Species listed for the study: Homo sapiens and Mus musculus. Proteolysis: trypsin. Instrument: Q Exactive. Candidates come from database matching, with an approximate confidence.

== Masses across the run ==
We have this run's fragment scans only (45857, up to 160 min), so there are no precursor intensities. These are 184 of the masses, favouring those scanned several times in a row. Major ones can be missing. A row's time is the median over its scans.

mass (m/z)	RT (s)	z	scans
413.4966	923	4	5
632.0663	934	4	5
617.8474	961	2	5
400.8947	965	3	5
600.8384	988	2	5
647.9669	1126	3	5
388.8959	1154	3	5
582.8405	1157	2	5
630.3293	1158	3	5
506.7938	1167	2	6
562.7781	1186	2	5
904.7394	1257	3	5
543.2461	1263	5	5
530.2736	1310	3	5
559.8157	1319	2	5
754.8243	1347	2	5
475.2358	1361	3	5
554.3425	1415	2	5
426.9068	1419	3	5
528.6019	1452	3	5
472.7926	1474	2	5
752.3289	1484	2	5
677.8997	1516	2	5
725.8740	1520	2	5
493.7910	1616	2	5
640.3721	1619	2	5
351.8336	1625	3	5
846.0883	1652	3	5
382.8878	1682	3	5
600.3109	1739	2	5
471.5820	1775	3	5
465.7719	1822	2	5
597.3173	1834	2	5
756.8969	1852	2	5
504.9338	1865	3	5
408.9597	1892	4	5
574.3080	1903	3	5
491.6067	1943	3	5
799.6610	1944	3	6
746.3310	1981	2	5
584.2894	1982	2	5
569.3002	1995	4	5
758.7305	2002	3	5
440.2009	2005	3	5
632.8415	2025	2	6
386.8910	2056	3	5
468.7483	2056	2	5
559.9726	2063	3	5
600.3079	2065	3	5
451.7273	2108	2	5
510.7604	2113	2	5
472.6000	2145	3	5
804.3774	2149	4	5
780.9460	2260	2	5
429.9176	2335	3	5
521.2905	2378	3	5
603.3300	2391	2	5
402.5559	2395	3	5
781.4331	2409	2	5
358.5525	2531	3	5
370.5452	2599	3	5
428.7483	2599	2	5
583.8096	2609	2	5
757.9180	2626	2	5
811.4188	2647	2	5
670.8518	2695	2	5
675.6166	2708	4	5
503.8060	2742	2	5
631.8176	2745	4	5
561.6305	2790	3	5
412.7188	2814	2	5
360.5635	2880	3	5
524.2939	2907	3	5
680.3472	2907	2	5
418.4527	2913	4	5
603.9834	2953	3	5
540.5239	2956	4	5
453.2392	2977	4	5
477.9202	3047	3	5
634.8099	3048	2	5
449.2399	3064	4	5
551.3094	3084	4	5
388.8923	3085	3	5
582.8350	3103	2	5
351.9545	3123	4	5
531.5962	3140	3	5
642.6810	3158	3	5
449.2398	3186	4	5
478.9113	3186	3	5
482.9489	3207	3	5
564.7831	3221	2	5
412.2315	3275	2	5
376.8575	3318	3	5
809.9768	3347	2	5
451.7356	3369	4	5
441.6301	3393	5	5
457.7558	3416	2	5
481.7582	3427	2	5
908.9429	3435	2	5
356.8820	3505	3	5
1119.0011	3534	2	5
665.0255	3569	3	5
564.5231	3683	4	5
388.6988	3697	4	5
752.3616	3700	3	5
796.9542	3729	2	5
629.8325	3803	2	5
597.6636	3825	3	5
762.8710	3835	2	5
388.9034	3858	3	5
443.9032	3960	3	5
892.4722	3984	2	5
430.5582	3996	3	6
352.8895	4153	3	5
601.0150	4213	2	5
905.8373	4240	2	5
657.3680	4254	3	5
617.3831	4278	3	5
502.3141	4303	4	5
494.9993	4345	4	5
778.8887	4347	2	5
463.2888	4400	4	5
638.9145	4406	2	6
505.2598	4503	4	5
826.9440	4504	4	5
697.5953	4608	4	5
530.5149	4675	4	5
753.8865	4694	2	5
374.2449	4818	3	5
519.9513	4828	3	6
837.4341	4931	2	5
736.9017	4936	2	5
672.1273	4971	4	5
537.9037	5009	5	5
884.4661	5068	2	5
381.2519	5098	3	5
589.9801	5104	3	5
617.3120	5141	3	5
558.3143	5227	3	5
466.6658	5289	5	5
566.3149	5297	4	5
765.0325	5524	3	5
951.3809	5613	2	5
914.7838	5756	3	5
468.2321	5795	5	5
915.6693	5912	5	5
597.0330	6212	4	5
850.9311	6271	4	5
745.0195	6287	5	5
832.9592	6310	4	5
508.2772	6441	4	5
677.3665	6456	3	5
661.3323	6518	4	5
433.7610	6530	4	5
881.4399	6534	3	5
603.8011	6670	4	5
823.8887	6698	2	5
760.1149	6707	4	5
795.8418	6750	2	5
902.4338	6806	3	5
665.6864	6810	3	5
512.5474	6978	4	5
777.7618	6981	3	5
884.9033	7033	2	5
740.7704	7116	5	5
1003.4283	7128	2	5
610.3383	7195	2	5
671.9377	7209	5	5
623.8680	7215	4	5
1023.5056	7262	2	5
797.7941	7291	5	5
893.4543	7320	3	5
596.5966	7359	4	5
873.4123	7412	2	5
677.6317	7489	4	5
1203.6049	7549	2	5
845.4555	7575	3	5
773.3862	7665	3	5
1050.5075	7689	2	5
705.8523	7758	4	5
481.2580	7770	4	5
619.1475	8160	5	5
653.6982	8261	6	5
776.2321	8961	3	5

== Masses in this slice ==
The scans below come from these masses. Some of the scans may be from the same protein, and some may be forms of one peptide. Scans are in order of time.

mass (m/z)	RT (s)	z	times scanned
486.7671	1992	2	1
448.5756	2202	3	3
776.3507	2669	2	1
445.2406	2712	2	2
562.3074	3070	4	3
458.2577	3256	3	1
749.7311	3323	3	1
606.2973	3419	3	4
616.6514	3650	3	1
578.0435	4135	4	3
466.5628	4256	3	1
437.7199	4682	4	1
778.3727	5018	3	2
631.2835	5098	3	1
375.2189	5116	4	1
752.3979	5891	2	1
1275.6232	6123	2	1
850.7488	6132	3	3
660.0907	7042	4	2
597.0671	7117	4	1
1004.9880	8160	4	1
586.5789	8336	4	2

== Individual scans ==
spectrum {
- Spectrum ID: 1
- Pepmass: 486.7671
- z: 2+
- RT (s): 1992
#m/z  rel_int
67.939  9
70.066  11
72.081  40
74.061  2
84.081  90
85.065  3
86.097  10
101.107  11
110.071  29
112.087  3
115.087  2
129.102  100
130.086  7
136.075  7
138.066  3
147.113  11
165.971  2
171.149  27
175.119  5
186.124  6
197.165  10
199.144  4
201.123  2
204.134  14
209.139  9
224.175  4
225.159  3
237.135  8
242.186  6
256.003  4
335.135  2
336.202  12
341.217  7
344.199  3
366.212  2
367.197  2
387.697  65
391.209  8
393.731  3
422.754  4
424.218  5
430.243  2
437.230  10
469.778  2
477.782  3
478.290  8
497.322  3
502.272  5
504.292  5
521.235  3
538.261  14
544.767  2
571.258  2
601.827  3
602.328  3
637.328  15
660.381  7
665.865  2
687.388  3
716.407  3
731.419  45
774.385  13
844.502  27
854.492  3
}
Best match: VVHVNGYGK
Assignment confidence: confident
Alternative assignments: none
Protein: Dihydrolipoyl dehydrogenase, mitochondrial (DLD, P09622)
What each peak is:
72.08  imm(V)
84.08  imm(K-NH3)
101.11  imm(K)
110.07  imm(H)
129.10  y1-H2O+
130.09  y1-NH3+
136.08  imm(Y)
147.11  y1+
171.15  a2+
186.12  y2-H2O+
199.14  b2+
204.13  y2+
335.14  internal-NGY
336.20  b3+
367.20  y3+
387.70  y7++
424.22  y4+
437.23  y8++
521.24  y5-NH3+
538.26  y5+
637.33  y6+
774.39  y7+
Likely co-fragmented peptide: KLAYRPPK (2+), giving b2+ 242.19, y3+ 341.22, y5+ 660.38, y6+ 731.42, y7+ 844.50

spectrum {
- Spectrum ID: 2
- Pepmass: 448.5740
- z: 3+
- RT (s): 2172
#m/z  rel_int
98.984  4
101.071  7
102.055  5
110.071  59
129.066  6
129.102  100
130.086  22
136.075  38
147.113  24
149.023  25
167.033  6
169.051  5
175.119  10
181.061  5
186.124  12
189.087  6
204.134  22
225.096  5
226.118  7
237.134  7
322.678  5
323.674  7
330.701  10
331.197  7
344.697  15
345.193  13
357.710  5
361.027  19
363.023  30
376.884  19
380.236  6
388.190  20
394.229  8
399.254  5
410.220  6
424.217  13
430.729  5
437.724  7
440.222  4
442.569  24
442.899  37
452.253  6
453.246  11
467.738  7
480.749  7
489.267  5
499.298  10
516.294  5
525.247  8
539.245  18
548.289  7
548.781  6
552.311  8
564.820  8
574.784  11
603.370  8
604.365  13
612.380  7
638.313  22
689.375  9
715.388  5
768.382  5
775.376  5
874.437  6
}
Against scan 1, the neutral mass is about 371.18 Da heavier. Recurring here: that scan's y1+, y2+ and y4+.
Best match: QNKVVHVN[+0.9840]GYGK
Assignment confidence: confident
Alternative assignments: none
Protein: Dihydrolipoyl dehydrogenase, mitochondrial (DLD, P09622)
What each peak is:
101.07  a1+
110.07  imm(H)
129.10  y1-H2O+
130.09  y1-NH3+
136.08  imm(Y)
147.11  y1+
186.12  y2-H2O+
204.13  y2+
225.10  b2-H2O+
237.13  internal-VH
344.70  b6-H2O++
345.19  b6-NH3++
388.19  y7++
394.23  b7-H2O++
424.22  y4+
437.72  y8++
442.57  parent-H2O+++
442.90  parent-NH3+++
453.25  b4-NH3+
480.75  b9-NH3++
539.25  y5+
552.31  b5-NH3+
638.31  y6+
689.38  b6-NH3+
775.38  y7+
874.44  y8+

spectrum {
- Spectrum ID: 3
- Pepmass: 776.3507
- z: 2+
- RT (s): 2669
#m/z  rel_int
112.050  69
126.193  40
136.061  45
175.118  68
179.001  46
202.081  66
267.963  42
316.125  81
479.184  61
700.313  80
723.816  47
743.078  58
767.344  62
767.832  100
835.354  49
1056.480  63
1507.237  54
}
Best match: SNNYVQEPEC[+57.0215]RR
Assignment confidence: fairly confident
Alternative assignments: none
Protein: Transcription termination factor 4, mitochondrial (MTERF4, Q7Z6M4)
What each peak is:
175.12  y1+
202.08  b2+
316.13  b3+
479.18  b4+
700.31  y5-NH3+
767.34  parent-H2O++
767.83  parent-NH3++
835.35  b7+
1056.48  y8-NH3+

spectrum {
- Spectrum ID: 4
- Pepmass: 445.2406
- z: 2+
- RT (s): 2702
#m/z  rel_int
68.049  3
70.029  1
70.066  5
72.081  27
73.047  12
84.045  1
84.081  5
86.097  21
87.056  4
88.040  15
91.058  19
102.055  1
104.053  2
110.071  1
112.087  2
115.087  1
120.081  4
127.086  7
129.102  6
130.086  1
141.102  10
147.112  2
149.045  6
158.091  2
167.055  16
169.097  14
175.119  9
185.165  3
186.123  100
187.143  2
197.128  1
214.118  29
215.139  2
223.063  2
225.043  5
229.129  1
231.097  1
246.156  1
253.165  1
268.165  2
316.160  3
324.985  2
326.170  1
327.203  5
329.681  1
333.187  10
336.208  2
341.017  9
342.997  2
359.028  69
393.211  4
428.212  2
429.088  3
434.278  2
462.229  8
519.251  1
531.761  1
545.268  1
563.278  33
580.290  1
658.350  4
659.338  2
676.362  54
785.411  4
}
Best match: NVLTESAR
Assignment confidence: confident
Alternative assignments: none
Protein: Glutamine amidotransferase-like class 1 domain-containing protein 3, mitochondrial (GATD3, P0DPI2)
What each peak is:
72.08  imm(V)
84.05  imm(E-H2O)
86.10  imm(L/I)
87.06  a1+
102.06  imm(E)
112.09  imm(R-NH3)
158.09  y1-NH3+
175.12  y1+
186.12  a2+
187.14  internal-LT-CO
197.13  internal-LT-H2O
214.12  b2+
215.14  internal-LT
229.13  y2-NH3+
231.10  internal-TE
246.16  y2+
316.16  y3-NH3+
327.20  b3+
329.68  y6-H2O++
333.19  y3+
462.23  y4+
545.27  y5-H2O+
563.28  y5+
658.35  y6-H2O+
659.34  y6-NH3+
676.36  y6+

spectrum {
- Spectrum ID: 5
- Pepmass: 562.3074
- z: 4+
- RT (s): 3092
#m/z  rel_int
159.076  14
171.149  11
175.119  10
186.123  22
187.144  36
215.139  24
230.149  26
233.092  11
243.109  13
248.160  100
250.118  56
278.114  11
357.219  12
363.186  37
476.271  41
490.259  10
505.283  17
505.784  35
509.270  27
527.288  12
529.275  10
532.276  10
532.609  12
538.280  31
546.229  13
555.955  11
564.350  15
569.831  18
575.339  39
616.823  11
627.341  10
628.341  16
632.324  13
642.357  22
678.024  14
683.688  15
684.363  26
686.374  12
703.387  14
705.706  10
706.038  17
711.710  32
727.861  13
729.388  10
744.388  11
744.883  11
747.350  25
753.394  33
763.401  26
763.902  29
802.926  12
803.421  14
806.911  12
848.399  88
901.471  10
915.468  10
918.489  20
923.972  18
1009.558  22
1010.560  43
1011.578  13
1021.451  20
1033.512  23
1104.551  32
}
Best match: ITGKNQVTATKADGGTQVIDTK
Assignment confidence: confident
Alternative assignments: none
Protein: Dihydrolipoyl dehydrogenase, mitochondrial (DLD, P09622)
What each peak is:
159.08  internal-TG
186.12  internal-GK
187.14  a2+
215.14  b2+
230.15  y2-H2O+
243.11  internal-NQ
248.16  y2+
363.19  y3+
476.27  y4+
575.34  y5+
616.82  y12++
642.36  b6+
678.02  y20+++
684.36  b14-H2O++
686.37  y6-NH3+
711.71  y21+++
744.39  y15-H2O++
744.88  y15-NH3++
753.39  y15++
763.40  b16-H2O++
763.90  b16-H2O++ 13C
802.93  y16++
803.42  y16++ 13C
915.47  y18-NH3++
918.49  y9+
923.97  y18++
1033.51  y10+
1104.55  y11+

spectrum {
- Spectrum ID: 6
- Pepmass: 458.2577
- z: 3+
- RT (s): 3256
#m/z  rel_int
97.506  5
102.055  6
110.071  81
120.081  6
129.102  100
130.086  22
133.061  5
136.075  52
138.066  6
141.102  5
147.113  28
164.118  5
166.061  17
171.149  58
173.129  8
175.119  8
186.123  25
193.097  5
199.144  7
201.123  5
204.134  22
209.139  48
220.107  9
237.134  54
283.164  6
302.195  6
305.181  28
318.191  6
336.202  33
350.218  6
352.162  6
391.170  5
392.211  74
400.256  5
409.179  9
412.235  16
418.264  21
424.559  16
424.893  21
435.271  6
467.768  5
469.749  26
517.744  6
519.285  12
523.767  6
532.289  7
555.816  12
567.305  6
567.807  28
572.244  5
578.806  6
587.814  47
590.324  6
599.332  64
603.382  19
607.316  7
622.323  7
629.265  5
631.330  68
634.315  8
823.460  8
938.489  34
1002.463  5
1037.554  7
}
Against scan 1, the neutral mass is about 400.23 Da heavier. Shared peaks include that scan's b2+, b3+, y1+ and y2+. Shifted by that mass, divided by the ion's charge: that scan's y5+ to 938.49 (y9+ here), y6+ to 1037.55 (y10+ here), y7++ to 587.81 (y11++ here).
Best match: VVHVN[+0.9840]GYGKITGK
Assignment confidence: confident
Alternative assignments: none
Protein: Dihydrolipoyl dehydrogenase, mitochondrial (DLD, P09622)
What each peak is:
110.07  imm(H)
129.10  y1-H2O+
130.09  y1-NH3+
136.08  imm(Y)
147.11  y1+
171.15  a2+
186.12  y2-H2O+
199.14  b2+
201.12  y4-NH3++
204.13  y2+
209.14  internal-VH-CO
237.13  internal-VH
302.20  y6++
305.18  y3+
318.19  b3-H2O+
336.20  b3+
352.16  internal-HVN[+0.9840]
392.21  y11+++
400.26  y4-H2O+
409.18  internal-HVN[+0.9840]G
412.24  y8++
418.26  y4+
435.27  b4+
469.75  y9++
519.29  y10++
532.29  b5-H2O+
578.81  y11-H2O++
587.81  y11++
603.38  y6+
607.32  b6+
823.46  y8+
938.49  y9+
1037.55  y10+

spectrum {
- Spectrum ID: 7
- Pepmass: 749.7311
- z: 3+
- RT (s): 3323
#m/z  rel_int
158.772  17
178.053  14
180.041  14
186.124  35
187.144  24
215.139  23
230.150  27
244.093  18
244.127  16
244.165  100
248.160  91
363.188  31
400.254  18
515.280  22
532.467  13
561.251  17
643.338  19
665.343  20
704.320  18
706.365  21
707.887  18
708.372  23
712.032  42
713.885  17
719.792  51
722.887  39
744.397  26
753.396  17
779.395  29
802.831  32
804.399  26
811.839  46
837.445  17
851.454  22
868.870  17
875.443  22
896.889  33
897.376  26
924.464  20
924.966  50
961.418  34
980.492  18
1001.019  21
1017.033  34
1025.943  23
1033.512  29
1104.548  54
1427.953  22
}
Against scan 5, the neutral mass is about 0.97 Da heavier. The peaks in common include that scan's b2+, y2+, y3+, y10+, y11+ and y15++. Moved by the same mass, divided by the ion's charge: that scan's b6+ to 643.34, y18++ to 924.46, y21+++ to 712.03.
Best match: ITGKN[+0.9840]QVTATKADGGTQVIDTK
Assignment confidence: fairly confident
Alternative assignments: none
Protein: Dihydrolipoyl dehydrogenase, mitochondrial (DLD, P09622)
What each peak is:
186.12  internal-GK
187.14  a2+
215.14  b2+
230.15  y2-H2O+
244.09  internal-N[+0.9840]Q
244.13  internal-KN[+0.9840]
244.17  a3+
248.16  y2+
363.19  y3+
400.25  b4+
515.28  b5+
643.34  b6+
665.34  b13++
712.03  y21+++
744.40  y15-H2O++
753.40  y15++
924.46  y18++
1017.03  y20++
1033.51  y10+
1104.55  y11+

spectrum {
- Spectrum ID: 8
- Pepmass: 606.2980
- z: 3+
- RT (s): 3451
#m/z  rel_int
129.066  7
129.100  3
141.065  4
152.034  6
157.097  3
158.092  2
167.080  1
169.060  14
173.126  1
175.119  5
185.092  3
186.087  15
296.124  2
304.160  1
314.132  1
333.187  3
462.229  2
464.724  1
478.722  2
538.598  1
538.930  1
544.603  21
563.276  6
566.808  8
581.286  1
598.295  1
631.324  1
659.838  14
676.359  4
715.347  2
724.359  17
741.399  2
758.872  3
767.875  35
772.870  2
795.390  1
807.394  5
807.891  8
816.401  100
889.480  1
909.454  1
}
Compared with scan 4, this peptide measures about 927.41 Da heavier. Shared peaks include that scan's y1+, y3+, y4+, y5+ and y6+.
Best match: GQPSEGESRNVLTESAR
Assignment confidence: confident
Alternative assignments: none
Protein: Glutamine amidotransferase-like class 1 domain-containing protein 3, mitochondrial (GATD3, P0DPI2)
What each peak is:
157.10  internal-PS-CO
158.09  a2+
167.08  internal-PS-H2O
169.06  b2-NH3+
175.12  y1+
185.09  internal-PS
186.09  b2+
296.12  internal-PSE-H2O
314.13  internal-PSE
333.19  y3+
462.23  y4+
544.60  y15+++
563.28  y5+
566.81  y10++
631.32  y11++
659.84  y12++
676.36  y6+
715.35  y13-H2O++
724.36  y13++
758.87  y14-H2O++
767.88  y14++
807.39  y15-H2O++
807.89  y15-NH3++
816.40  y15++
889.48  y8+

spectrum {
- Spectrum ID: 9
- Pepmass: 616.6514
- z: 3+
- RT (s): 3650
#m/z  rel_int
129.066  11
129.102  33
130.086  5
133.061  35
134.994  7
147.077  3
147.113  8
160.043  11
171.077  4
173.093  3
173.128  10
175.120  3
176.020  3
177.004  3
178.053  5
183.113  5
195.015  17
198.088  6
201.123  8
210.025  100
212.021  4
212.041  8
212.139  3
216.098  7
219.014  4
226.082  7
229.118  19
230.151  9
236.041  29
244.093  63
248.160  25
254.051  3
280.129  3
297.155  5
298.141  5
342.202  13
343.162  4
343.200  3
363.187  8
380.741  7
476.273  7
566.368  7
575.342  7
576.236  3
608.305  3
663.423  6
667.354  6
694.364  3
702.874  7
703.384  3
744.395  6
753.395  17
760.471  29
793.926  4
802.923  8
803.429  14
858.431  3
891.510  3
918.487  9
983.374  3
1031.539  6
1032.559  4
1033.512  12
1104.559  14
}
Relative to scan 7, this peptide measures about 399.24 Da lighter. Recurring here: scan 7's y2+, y3+, y10+, y11+ and y15++. Moved by the same mass: scan 7's b6+ to 244.09 (b2+ here).
Best match: N[+0.9840]QVTATKADGGTQVIDTK
Assignment confidence: leaning
Alternative assignments: NQ[+0.9840]VTATKADGGTQVIDTK (doubtful)
Protein: Dihydrolipoyl dehydrogenase, mitochondrial (DLD, P09622)
What each peak is, taking the likeliest candidate:
129.10  y1-H2O+
130.09  y1-NH3+
147.11  y1+
173.09  y3-H2O++
216.10  a2+
226.08  b2-H2O+
230.15  y2-H2O+
244.09  b2+
248.16  y2+
343.16  b3+
343.20  y6-H2O++
363.19  y3+
476.27  y4+
575.34  y5+
608.31  y12-NH3++
667.35  y13++
694.36  y14-NH3++
702.87  y14++
744.40  b7+
753.40  y15++
793.93  y16-H2O++
802.92  y16++
803.43  y16++ 13C
858.43  y17-NH3++
918.49  y9+
1033.51  y10+
1104.56  y11+

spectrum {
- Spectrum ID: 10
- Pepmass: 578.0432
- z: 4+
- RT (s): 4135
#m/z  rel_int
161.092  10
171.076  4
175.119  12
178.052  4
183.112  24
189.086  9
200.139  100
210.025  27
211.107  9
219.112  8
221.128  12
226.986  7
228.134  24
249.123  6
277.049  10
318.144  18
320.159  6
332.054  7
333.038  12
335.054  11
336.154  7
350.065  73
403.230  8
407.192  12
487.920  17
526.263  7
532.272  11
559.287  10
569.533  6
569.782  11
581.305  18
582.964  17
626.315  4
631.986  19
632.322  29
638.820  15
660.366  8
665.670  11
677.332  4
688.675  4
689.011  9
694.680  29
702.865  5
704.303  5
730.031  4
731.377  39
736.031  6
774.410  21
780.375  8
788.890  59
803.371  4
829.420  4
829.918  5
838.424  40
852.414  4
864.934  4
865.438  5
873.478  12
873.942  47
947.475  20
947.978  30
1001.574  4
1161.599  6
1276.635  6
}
Best match: NLSTFAVDGKDC[+57.0215]KVNKEVER
Assignment confidence: confident
Alternative assignments: none
Protein: Glutamine amidotransferase-like class 1 domain-containing protein 3, mitochondrial (GATD3, P0DPI2)
What each peak is:
161.09  internal-ST-CO
171.08  internal-ST-H2O
175.12  y1+
189.09  internal-ST
200.14  a2+
211.11  b2-NH3+
219.11  internal-FA
221.13  internal-TF-CO
228.13  b2+
249.12  internal-TF
318.14  internal-STF-H2O
320.16  internal-TFA
336.15  internal-STF
403.23  y3+
407.19  internal-STFA
487.92  y12+++
526.26  y13+++
532.27  y4+
559.29  y14+++
581.31  y9++
582.96  y15+++
631.99  y16+++
632.32  y16+++ 13C
638.82  y10++
660.37  y5+
665.67  y17+++
694.68  y18+++
702.87  y11++
731.38  y12++
774.41  y6+
780.38  y13-NH3++
788.89  y13++
829.42  y14-H2O++
829.92  y14-NH3++
838.42  y14++
864.93  y15-H2O++
865.44  y15-H2O++ 13C
873.48  y7+
873.94  y15++
947.48  y16++
947.98  y16++ 13C
1001.57  y8+
1161.60  y9+
1276.64  y10+

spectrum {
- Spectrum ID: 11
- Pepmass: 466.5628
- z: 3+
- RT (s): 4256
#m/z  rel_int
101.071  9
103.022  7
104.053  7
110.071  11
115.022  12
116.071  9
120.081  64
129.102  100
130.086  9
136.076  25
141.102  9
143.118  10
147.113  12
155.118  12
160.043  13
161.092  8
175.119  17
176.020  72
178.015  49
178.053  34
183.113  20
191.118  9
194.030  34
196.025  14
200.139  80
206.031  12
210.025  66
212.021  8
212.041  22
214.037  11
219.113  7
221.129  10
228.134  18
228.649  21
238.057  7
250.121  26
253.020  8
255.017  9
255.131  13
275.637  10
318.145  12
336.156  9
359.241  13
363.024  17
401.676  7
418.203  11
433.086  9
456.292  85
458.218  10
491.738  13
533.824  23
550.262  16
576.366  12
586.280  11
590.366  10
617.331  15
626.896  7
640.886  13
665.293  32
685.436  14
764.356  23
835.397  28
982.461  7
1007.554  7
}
Compared with scan 10, this peptide measures about 911.48 Da lighter. The peaks in common include scan 10's b2+. Shifted by that mass, divided by the ion's charge: scan 10's y9+ to 250.12 (y2+ here), y12++ to 275.64 (y5++ here), y15++ to 418.20 (y8++ here), y16++ to 491.74 (y9++ here).
Best match: NLSTFAVDGKDCK
Assignment confidence: confident
Alternative assignments: none
Protein: Glutamine amidotransferase-like class 1 domain-containing protein 3, mitochondrial (GATD3, P0DPI2)
What each peak is:
120.08  imm(F)
129.10  y1-H2O+
130.09  y1-NH3+
147.11  y1+
200.14  a2+
228.13  b2+
250.12  y2+
275.64  y5++
318.15  internal-STF-H2O
336.16  internal-STF
418.20  y8++
491.74  y9++
550.26  y5+
665.29  y6+
764.36  y7+
835.40  y8+
982.46  y9+

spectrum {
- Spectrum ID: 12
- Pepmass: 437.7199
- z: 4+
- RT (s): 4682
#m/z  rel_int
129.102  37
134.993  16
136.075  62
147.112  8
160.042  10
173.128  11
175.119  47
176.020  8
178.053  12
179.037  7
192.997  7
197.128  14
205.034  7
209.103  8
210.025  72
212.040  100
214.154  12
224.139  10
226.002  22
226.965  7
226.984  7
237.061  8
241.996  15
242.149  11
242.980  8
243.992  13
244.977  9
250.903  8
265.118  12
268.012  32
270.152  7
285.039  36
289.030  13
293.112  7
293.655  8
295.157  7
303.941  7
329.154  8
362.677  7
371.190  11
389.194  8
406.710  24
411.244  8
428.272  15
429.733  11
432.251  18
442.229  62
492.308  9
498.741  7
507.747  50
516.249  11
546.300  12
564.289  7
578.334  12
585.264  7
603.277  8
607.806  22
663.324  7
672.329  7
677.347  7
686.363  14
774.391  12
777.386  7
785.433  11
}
Best match: QLYESLMAAHASRDR
Assignment confidence: confident
Alternative assignments: none
Protein: Protein MIX23 (MIX23, Q4VC31)
What each peak is:
136.08  imm(Y)
175.12  y1+
214.15  a2+
224.14  b2-H2O+
242.15  b2+
293.66  y5-H2O++
295.16  y8+++
362.68  y6-NH3++
371.19  y6++
406.71  y7++
442.23  y8++
498.74  y9-H2O++
507.75  y9++
516.25  b4-H2O+
564.29  y10++
603.28  b5-H2O+
607.81  y11++
663.32  y12-H2O++
672.33  y12++

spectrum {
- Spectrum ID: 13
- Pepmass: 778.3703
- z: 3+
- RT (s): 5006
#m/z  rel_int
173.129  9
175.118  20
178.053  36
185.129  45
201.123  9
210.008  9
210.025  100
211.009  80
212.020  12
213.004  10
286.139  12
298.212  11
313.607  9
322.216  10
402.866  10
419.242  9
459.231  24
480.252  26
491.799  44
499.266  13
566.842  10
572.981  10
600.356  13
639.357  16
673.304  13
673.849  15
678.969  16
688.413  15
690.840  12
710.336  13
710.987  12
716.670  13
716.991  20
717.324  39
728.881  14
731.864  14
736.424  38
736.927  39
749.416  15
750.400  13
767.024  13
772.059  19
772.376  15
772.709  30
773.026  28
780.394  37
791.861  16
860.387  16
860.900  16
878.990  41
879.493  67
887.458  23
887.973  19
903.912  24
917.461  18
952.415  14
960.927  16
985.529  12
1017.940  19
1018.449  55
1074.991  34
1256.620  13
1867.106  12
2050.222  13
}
Best match: ALLN[+0.9840]NSHYYHMAHGKDFASR
Assignment confidence: fairly confident
Alternative assignments: none
Protein: Dihydrolipoyl dehydrogenase, mitochondrial (DLD, P09622)
What each peak is:
175.12  y1+
185.13  b2+
298.21  b3+
459.23  y8++
480.25  y4+
673.30  b11++
710.34  y12++
716.99  y18+++
717.32  y18+++ 13C
772.38  parent-H2O+++
772.71  parent-H2O+++ 13C
780.39  y7+
791.86  y13++
860.39  y14++
860.90  b15-H2O++
903.91  y15++
917.46  y8+
952.42  y16-NH3++
960.93  y16++
1018.45  y17++
1074.99  y18++
1256.62  y11+

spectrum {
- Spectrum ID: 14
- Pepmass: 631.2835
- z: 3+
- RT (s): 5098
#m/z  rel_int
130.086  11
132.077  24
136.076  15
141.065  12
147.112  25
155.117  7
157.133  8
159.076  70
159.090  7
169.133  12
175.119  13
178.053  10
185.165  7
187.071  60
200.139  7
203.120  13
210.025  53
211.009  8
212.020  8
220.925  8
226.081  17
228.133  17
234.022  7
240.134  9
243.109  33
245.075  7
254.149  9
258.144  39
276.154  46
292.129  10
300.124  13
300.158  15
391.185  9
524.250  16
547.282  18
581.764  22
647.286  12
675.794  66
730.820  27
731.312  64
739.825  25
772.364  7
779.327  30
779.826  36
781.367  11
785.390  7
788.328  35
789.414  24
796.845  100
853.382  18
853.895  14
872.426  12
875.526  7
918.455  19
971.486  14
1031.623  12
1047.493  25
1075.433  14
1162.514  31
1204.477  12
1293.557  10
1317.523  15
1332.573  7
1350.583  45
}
Best match: DAINQGMDEELERDEK
Assignment confidence: confident
Alternative assignments: none
Protein: Pyruvate dehydrogenase E1 component subunit beta, mitochondrial (PDHB, P11177)
What each peak is:
130.09  y1-NH3+
147.11  y1+
159.08  a2+
187.07  b2+
200.14  internal-IN-CO
228.13  internal-IN
243.11  internal-NQ
245.08  internal-DE
258.14  y2-H2O+
276.15  y2+
300.16  b3+
391.19  y3+
524.25  y8++
547.28  y4+
581.76  y9++
647.29  y10++
675.79  y11++
730.82  y12-H2O++
731.31  y12-NH3++
739.83  y12++
788.33  y13-NH3++
789.41  y6+
796.85  y13++
853.38  y14++
918.46  y7+
1047.49  y8+
1162.51  y9+
1293.56  y10+
1332.57  y11-H2O+
1350.58  y11+

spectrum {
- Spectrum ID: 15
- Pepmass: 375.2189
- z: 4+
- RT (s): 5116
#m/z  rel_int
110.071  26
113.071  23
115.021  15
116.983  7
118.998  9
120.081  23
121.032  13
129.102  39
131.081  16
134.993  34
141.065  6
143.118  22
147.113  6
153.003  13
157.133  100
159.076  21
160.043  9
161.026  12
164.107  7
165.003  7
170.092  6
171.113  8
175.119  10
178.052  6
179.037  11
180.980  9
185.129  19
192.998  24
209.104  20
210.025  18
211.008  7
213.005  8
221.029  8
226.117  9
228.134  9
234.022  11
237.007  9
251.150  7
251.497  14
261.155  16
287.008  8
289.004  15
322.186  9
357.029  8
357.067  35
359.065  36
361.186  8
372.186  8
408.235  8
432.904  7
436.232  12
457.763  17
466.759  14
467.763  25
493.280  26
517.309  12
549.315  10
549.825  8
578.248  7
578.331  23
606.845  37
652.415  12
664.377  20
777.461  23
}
Best match: ALTGGIAHLFKQNK
Assignment confidence: confident
Alternative assignments: none
Protein: Dihydrolipoyl dehydrogenase, mitochondrial (DLD, P09622)
What each peak is:
110.07  imm(H)
120.08  imm(F)
129.10  y1-H2O+
131.08  y2++
147.11  y1+
157.13  a2+
185.13  b2+
228.13  internal-GGI
261.16  y2+
322.19  internal-IAH
372.19  y3-NH3+
457.76  y7++
493.28  y8++
517.31  y4+
549.83  y9++
578.33  y10++
606.85  y11++
664.38  y5+
777.46  y6+

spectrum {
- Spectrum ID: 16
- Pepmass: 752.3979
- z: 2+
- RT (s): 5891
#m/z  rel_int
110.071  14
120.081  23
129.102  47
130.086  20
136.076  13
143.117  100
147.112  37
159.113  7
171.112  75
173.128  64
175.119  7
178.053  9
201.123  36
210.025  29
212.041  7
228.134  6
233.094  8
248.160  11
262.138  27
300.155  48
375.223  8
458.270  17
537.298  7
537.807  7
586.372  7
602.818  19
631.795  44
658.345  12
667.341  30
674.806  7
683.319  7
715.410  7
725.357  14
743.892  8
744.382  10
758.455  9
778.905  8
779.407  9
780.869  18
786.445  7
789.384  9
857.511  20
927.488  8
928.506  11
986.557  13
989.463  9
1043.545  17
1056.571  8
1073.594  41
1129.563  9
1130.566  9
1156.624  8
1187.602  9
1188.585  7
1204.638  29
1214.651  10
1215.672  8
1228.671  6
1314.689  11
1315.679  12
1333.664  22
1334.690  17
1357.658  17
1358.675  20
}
Best match: GIEMSEVRLNLDK
Assignment confidence: confident
Alternative assignments: none
Protein: Dihydrolipoyl dehydrogenase, mitochondrial (DLD, P09622)
What each peak is:
129.10  y1-H2O+
130.09  y1-NH3+
143.12  a2+
147.11  y1+
171.11  b2+
228.13  internal-LN
262.14  y2+
300.16  b3+
375.22  y3+
537.30  y9++
602.82  y10++
667.34  y11++
758.46  y6+
857.51  y7+
986.56  y8+
1056.57  y9-NH3+
1073.59  y9+
1129.56  b10+
1130.57  b10+ 13C
1187.60  y10-NH3+
1204.64  y10+
1315.68  y11-H2O+
1333.66  y11+
1357.66  b12+
Likely co-fragmented peptide: TVTSFYNQSAIDAAAEKPSVR (3+), giving y1+ 175.12, b2+ 201.12, y4+ 458.27, y6+ 715.41, y7+ 786.45, y10+ 1043.55, y11+ 1156.62, y13+ 1314.69

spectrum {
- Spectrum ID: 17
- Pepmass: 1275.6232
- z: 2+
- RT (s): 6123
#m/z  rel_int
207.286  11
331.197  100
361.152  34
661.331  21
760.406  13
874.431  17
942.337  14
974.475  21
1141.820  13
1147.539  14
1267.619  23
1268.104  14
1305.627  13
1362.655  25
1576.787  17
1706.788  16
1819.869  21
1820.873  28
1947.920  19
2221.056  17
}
Best match: TVC[+57.0215]IEKNETLGGTC[+57.0215]LNVGC[+57.0215]IPSK
Assignment confidence: fairly confident
Alternative assignments: none
Protein: Dihydrolipoyl dehydrogenase, mitochondrial (DLD, P09622)
What each peak is:
331.20  y3+
361.15  b3+
661.33  y6+
760.41  y7+
874.43  y8+
974.48  b8+
1147.54  y10+
1305.63  y12+
1362.66  y13+
1576.79  y15+
1819.87  y17+
1820.87  y17+ 13C

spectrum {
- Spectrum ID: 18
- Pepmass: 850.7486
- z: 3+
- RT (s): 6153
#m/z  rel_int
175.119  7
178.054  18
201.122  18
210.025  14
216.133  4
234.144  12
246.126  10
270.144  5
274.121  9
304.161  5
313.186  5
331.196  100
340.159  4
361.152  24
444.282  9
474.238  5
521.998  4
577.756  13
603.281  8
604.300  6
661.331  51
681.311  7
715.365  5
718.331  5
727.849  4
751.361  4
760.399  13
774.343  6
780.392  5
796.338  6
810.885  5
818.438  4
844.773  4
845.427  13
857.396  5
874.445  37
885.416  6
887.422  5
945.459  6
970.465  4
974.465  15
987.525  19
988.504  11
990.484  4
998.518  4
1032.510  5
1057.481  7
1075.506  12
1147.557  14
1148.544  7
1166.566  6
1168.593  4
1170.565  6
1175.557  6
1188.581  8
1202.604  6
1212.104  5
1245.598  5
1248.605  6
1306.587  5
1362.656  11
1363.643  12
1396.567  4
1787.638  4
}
Same neutral mass as scan 17, at another charge. Recurring here: scan 17's b3+, b8+, y3+, y6+, y7+, y8+, y10+ and y13+.
Best match: TVC[+57.0215]IEKNETLGGTC[+57.0215]LNVGC[+57.0215]IPSK
Assignment confidence: confident
Alternative assignments: none
Protein: Dihydrolipoyl dehydrogenase, mitochondrial (DLD, P09622)
What each peak is:
201.12  b2+
216.13  y2-H2O+
234.14  y2+
246.13  internal-C[+57.0215]I-CO
274.12  internal-C[+57.0215]I
313.19  y3-H2O+
331.20  y3+
361.15  b3+
444.28  y4+
474.24  b4+
603.28  b5+
604.30  y5+
661.33  y6+
760.40  y7+
845.43  b7+
874.45  y8+
887.42  b16-NH3++
945.46  b17++
974.47  b8+
987.53  y9+
1057.48  b9-H2O+
1075.51  b9+
1147.56  y10+
1166.57  y21-H2O++
1170.57  b10-H2O+
1175.56  y21++
1188.58  b10+
1245.60  b11+
1248.61  y11+
1362.66  y13+

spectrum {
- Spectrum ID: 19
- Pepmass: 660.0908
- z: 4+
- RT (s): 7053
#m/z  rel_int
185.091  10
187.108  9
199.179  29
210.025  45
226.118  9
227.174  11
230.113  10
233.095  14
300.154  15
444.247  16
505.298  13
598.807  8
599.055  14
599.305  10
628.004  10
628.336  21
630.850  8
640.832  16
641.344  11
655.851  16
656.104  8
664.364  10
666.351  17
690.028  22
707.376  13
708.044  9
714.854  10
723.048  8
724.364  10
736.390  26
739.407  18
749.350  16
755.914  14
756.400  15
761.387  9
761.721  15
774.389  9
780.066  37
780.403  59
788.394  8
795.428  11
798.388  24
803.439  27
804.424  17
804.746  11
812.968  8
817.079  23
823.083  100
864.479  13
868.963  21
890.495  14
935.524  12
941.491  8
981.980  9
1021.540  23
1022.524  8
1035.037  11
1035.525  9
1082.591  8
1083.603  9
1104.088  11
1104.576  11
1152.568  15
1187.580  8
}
Best match: GIEMSEVRLNLDKMMEQKSTAVK
Assignment confidence: confident
Alternative assignments: none
Protein: Dihydrolipoyl dehydrogenase, mitochondrial (DLD, P09622)
What each peak is:
300.15  b3+
505.30  y5+
640.83  y11++
664.36  y17+++
707.38  y18+++
736.39  y19+++
774.39  b20+++
780.07  y20+++
780.40  y20+++ 13C
823.08  y21+++
890.50  y8+
1021.54  y9+
1104.09  y19++
1152.57  y10+
1187.58  b21-H2O++

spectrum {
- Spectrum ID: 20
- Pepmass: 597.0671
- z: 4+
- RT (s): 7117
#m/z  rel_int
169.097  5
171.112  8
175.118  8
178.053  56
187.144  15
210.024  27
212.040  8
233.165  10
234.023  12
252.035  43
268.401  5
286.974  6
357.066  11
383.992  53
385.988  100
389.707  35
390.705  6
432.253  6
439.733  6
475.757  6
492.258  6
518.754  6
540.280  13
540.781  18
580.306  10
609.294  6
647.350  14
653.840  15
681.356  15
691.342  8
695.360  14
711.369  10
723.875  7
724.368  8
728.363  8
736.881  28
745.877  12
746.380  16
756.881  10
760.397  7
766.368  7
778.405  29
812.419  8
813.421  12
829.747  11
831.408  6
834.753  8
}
Best match: TIDDRIVHELNTTVPTASFAGK
Assignment confidence: fairly confident
Alternative assignments: none
Protein: Protein MIX23 (MIX23, Q4VC31)
What each peak is:
187.14  a2+
389.71  y8++
475.76  b8++
540.28  b9++
580.31  y6+
653.84  b11++
681.36  y7+
695.36  b12-H2O++
724.37  y20+++
745.88  b13-H2O++
746.38  b13-NH3++
760.40  y8-H2O+
778.41  y8+

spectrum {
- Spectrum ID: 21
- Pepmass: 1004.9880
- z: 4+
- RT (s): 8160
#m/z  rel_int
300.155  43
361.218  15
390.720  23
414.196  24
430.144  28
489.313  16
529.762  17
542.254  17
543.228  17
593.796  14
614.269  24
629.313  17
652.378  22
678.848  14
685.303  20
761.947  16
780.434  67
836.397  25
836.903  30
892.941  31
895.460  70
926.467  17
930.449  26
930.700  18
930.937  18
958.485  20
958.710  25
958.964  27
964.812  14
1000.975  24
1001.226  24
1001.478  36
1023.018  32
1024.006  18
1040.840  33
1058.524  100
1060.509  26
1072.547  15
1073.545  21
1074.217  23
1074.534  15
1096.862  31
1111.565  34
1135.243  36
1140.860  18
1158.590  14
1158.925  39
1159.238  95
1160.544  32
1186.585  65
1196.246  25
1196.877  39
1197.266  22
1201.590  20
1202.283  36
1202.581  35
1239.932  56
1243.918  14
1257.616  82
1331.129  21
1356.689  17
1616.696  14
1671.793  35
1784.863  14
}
Best match: DAINQGMDEELERDEKVFLLGEEVAQYDGAYKVSR
Assignment confidence: confident
Alternative assignments: none
Protein: Pyruvate dehydrogenase E1 component subunit beta, mitochondrial (PDHB, P11177)
What each peak is:
300.16  b3+
361.22  y3+
390.72  y7++
414.20  b4+
489.31  y4+
529.76  y9++
542.25  b5+
593.80  y10++
629.31  y11++
652.38  y5+
678.85  y12++
780.43  y7+
836.40  y15++
836.90  y15++ 13C
892.94  y16++
895.46  y8+
1023.02  y18++
1058.52  y9+
1072.55  y19++
1159.24  y30+++
1186.59  y10+
1239.93  y32+++
1257.62  y11+
1331.13  b23++
1356.69  y12+
1616.70  b14+
1671.79  y15+
1784.86  y16+

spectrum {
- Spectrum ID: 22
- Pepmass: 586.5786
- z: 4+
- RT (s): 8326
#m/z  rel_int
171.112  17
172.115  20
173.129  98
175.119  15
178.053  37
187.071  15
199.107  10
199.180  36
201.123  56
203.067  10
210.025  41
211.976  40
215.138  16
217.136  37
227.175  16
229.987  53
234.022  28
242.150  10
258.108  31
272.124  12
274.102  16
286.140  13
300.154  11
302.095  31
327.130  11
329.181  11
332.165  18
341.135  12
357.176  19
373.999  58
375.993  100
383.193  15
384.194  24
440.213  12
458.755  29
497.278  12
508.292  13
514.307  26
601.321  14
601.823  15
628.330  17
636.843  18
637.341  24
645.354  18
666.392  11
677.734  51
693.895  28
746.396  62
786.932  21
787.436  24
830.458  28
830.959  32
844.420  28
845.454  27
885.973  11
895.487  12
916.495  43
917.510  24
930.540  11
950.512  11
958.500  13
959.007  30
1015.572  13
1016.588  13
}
Best match: TVIIEQSWGSPKVTKDGVTVAK
Assignment confidence: doubtful
Alternative assignments: ISEIQMTAPLKLTYAEKLHR via the M+1 peak (doubtful)
Protein: 60 kDa heat shock protein, mitochondrial (HSPD1, P10809), if the peptide is right
What each peak is, taking the likeliest candidate:
173.13  a2+
201.12  b2+
666.39  b6-H2O+
693.90  y14++
786.93  y15++
787.44  y15++ 13C
830.46  y16++
830.96  y16++ 13C
885.97  y17-NH3++
950.51  y18-NH3++
959.01  y18++

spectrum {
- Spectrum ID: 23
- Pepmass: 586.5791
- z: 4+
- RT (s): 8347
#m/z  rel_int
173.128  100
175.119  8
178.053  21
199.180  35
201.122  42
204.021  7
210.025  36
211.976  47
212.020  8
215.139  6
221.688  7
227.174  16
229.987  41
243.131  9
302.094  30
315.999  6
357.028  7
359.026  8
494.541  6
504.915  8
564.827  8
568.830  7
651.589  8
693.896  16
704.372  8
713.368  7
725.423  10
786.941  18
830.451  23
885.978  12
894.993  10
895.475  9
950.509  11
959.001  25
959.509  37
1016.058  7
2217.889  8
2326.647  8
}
Best match: ISEIQMTAPLKLTYAEKLHR via the M+1 peak
Assignment confidence: doubtful
Alternative assignments: TVIIEQSWGSPKVTKDGVTVAK (doubtful)
Protein: Dystonin (DST, Q03001), if the peptide is right
What each peak is, taking the likeliest candidate:
173.13  a2+
175.12  y1+
201.12  b2+
895.48  b16++
950.51  y16++
959.51  b17++
1016.06  b18++

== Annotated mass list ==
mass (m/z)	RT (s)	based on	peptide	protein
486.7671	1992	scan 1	VVHVNGYGK	DLD
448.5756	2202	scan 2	QNKVVHVN[+0.9840]GYGK	DLD
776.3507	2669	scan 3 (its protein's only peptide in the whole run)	SNNYVQEPEC[+57.0215]RR	MTERF4 (rests on one peptide)
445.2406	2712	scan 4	NVLTESAR	GATD3
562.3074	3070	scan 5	ITGKNQVTATKADGGTQVIDTK	DLD
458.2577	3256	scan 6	VVHVN[+0.9840]GYGKITGK	DLD
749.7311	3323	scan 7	ITGKN[+0.9840]QVTATKADGGTQVIDTK	DLD
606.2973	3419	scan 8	GQPSEGESRNVLTESAR	GATD3
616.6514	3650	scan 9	N[+0.9840]QVTATKADGGTQVIDTK (site uncertain)	DLD
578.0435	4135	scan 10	NLSTFAVDGKDC[+57.0215]KVNKEVER	GATD3
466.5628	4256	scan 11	NLSTFAVDGKDCK	GATD3
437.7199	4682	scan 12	QLYESLMAAHASRDR	MIX23
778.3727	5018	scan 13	ALLN[+0.9840]NSHYYHMAHGKDFASR	DLD
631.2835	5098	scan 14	DAINQGMDEELERDEK	PDHB
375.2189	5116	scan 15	ALTGGIAHLFKQNK	DLD
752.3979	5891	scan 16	GIEMSEVRLNLDK	DLD
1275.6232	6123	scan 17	TVC[+57.0215]IEKNETLGGTC[+57.0215]LNVGC[+57.0215]IPSK	DLD
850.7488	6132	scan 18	TVC[+57.0215]IEKNETLGGTC[+57.0215]LNVGC[+57.0215]IPSK	DLD
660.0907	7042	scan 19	GIEMSEVRLNLDKMMEQKSTAVK	DLD
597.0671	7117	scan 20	TIDDRIVHELNTTVPTASFAGK	MIX23
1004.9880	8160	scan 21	DAINQGMDEELERDEKVFLLGEEVAQYDGAYKVSR	PDHB
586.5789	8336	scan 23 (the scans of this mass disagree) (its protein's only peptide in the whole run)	ISEIQMTAPLKLTYAEKLHR via the M+1 peak (only a guess)	DST, if the peptide is right (rests on one peptide)

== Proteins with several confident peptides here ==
- Scans 1, 2, 5, 6, 7, 9, 13, 15, 16, 17, 18 and 19: 10 peptides of Dihydrolipoyl dehydrogenase, mitochondrial (DLD, P09622). These scans cover residues 67-177 of its 509 residues.
- Scans 4, 8, 10 and 11: 4 peptides of Glutamine amidotransferase-like class 1 domain-containing protein 3, mitochondrial (GATD3, P0DPI2). These scans cover residues 95-111 and 142-161 of its 268 residues.
- Scans 12 and 20: 2 peptides of Protein MIX23 (MIX23, Q4VC31). These scans cover residues 25-46 and 55-69 of its 144 residues.
- Scans 14 and 21: 2 peptides of Pyruvate dehydrogenase E1 component subunit beta, mitochondrial (PDHB, P11177). These scans cover residues 37-71 of its 359 residues.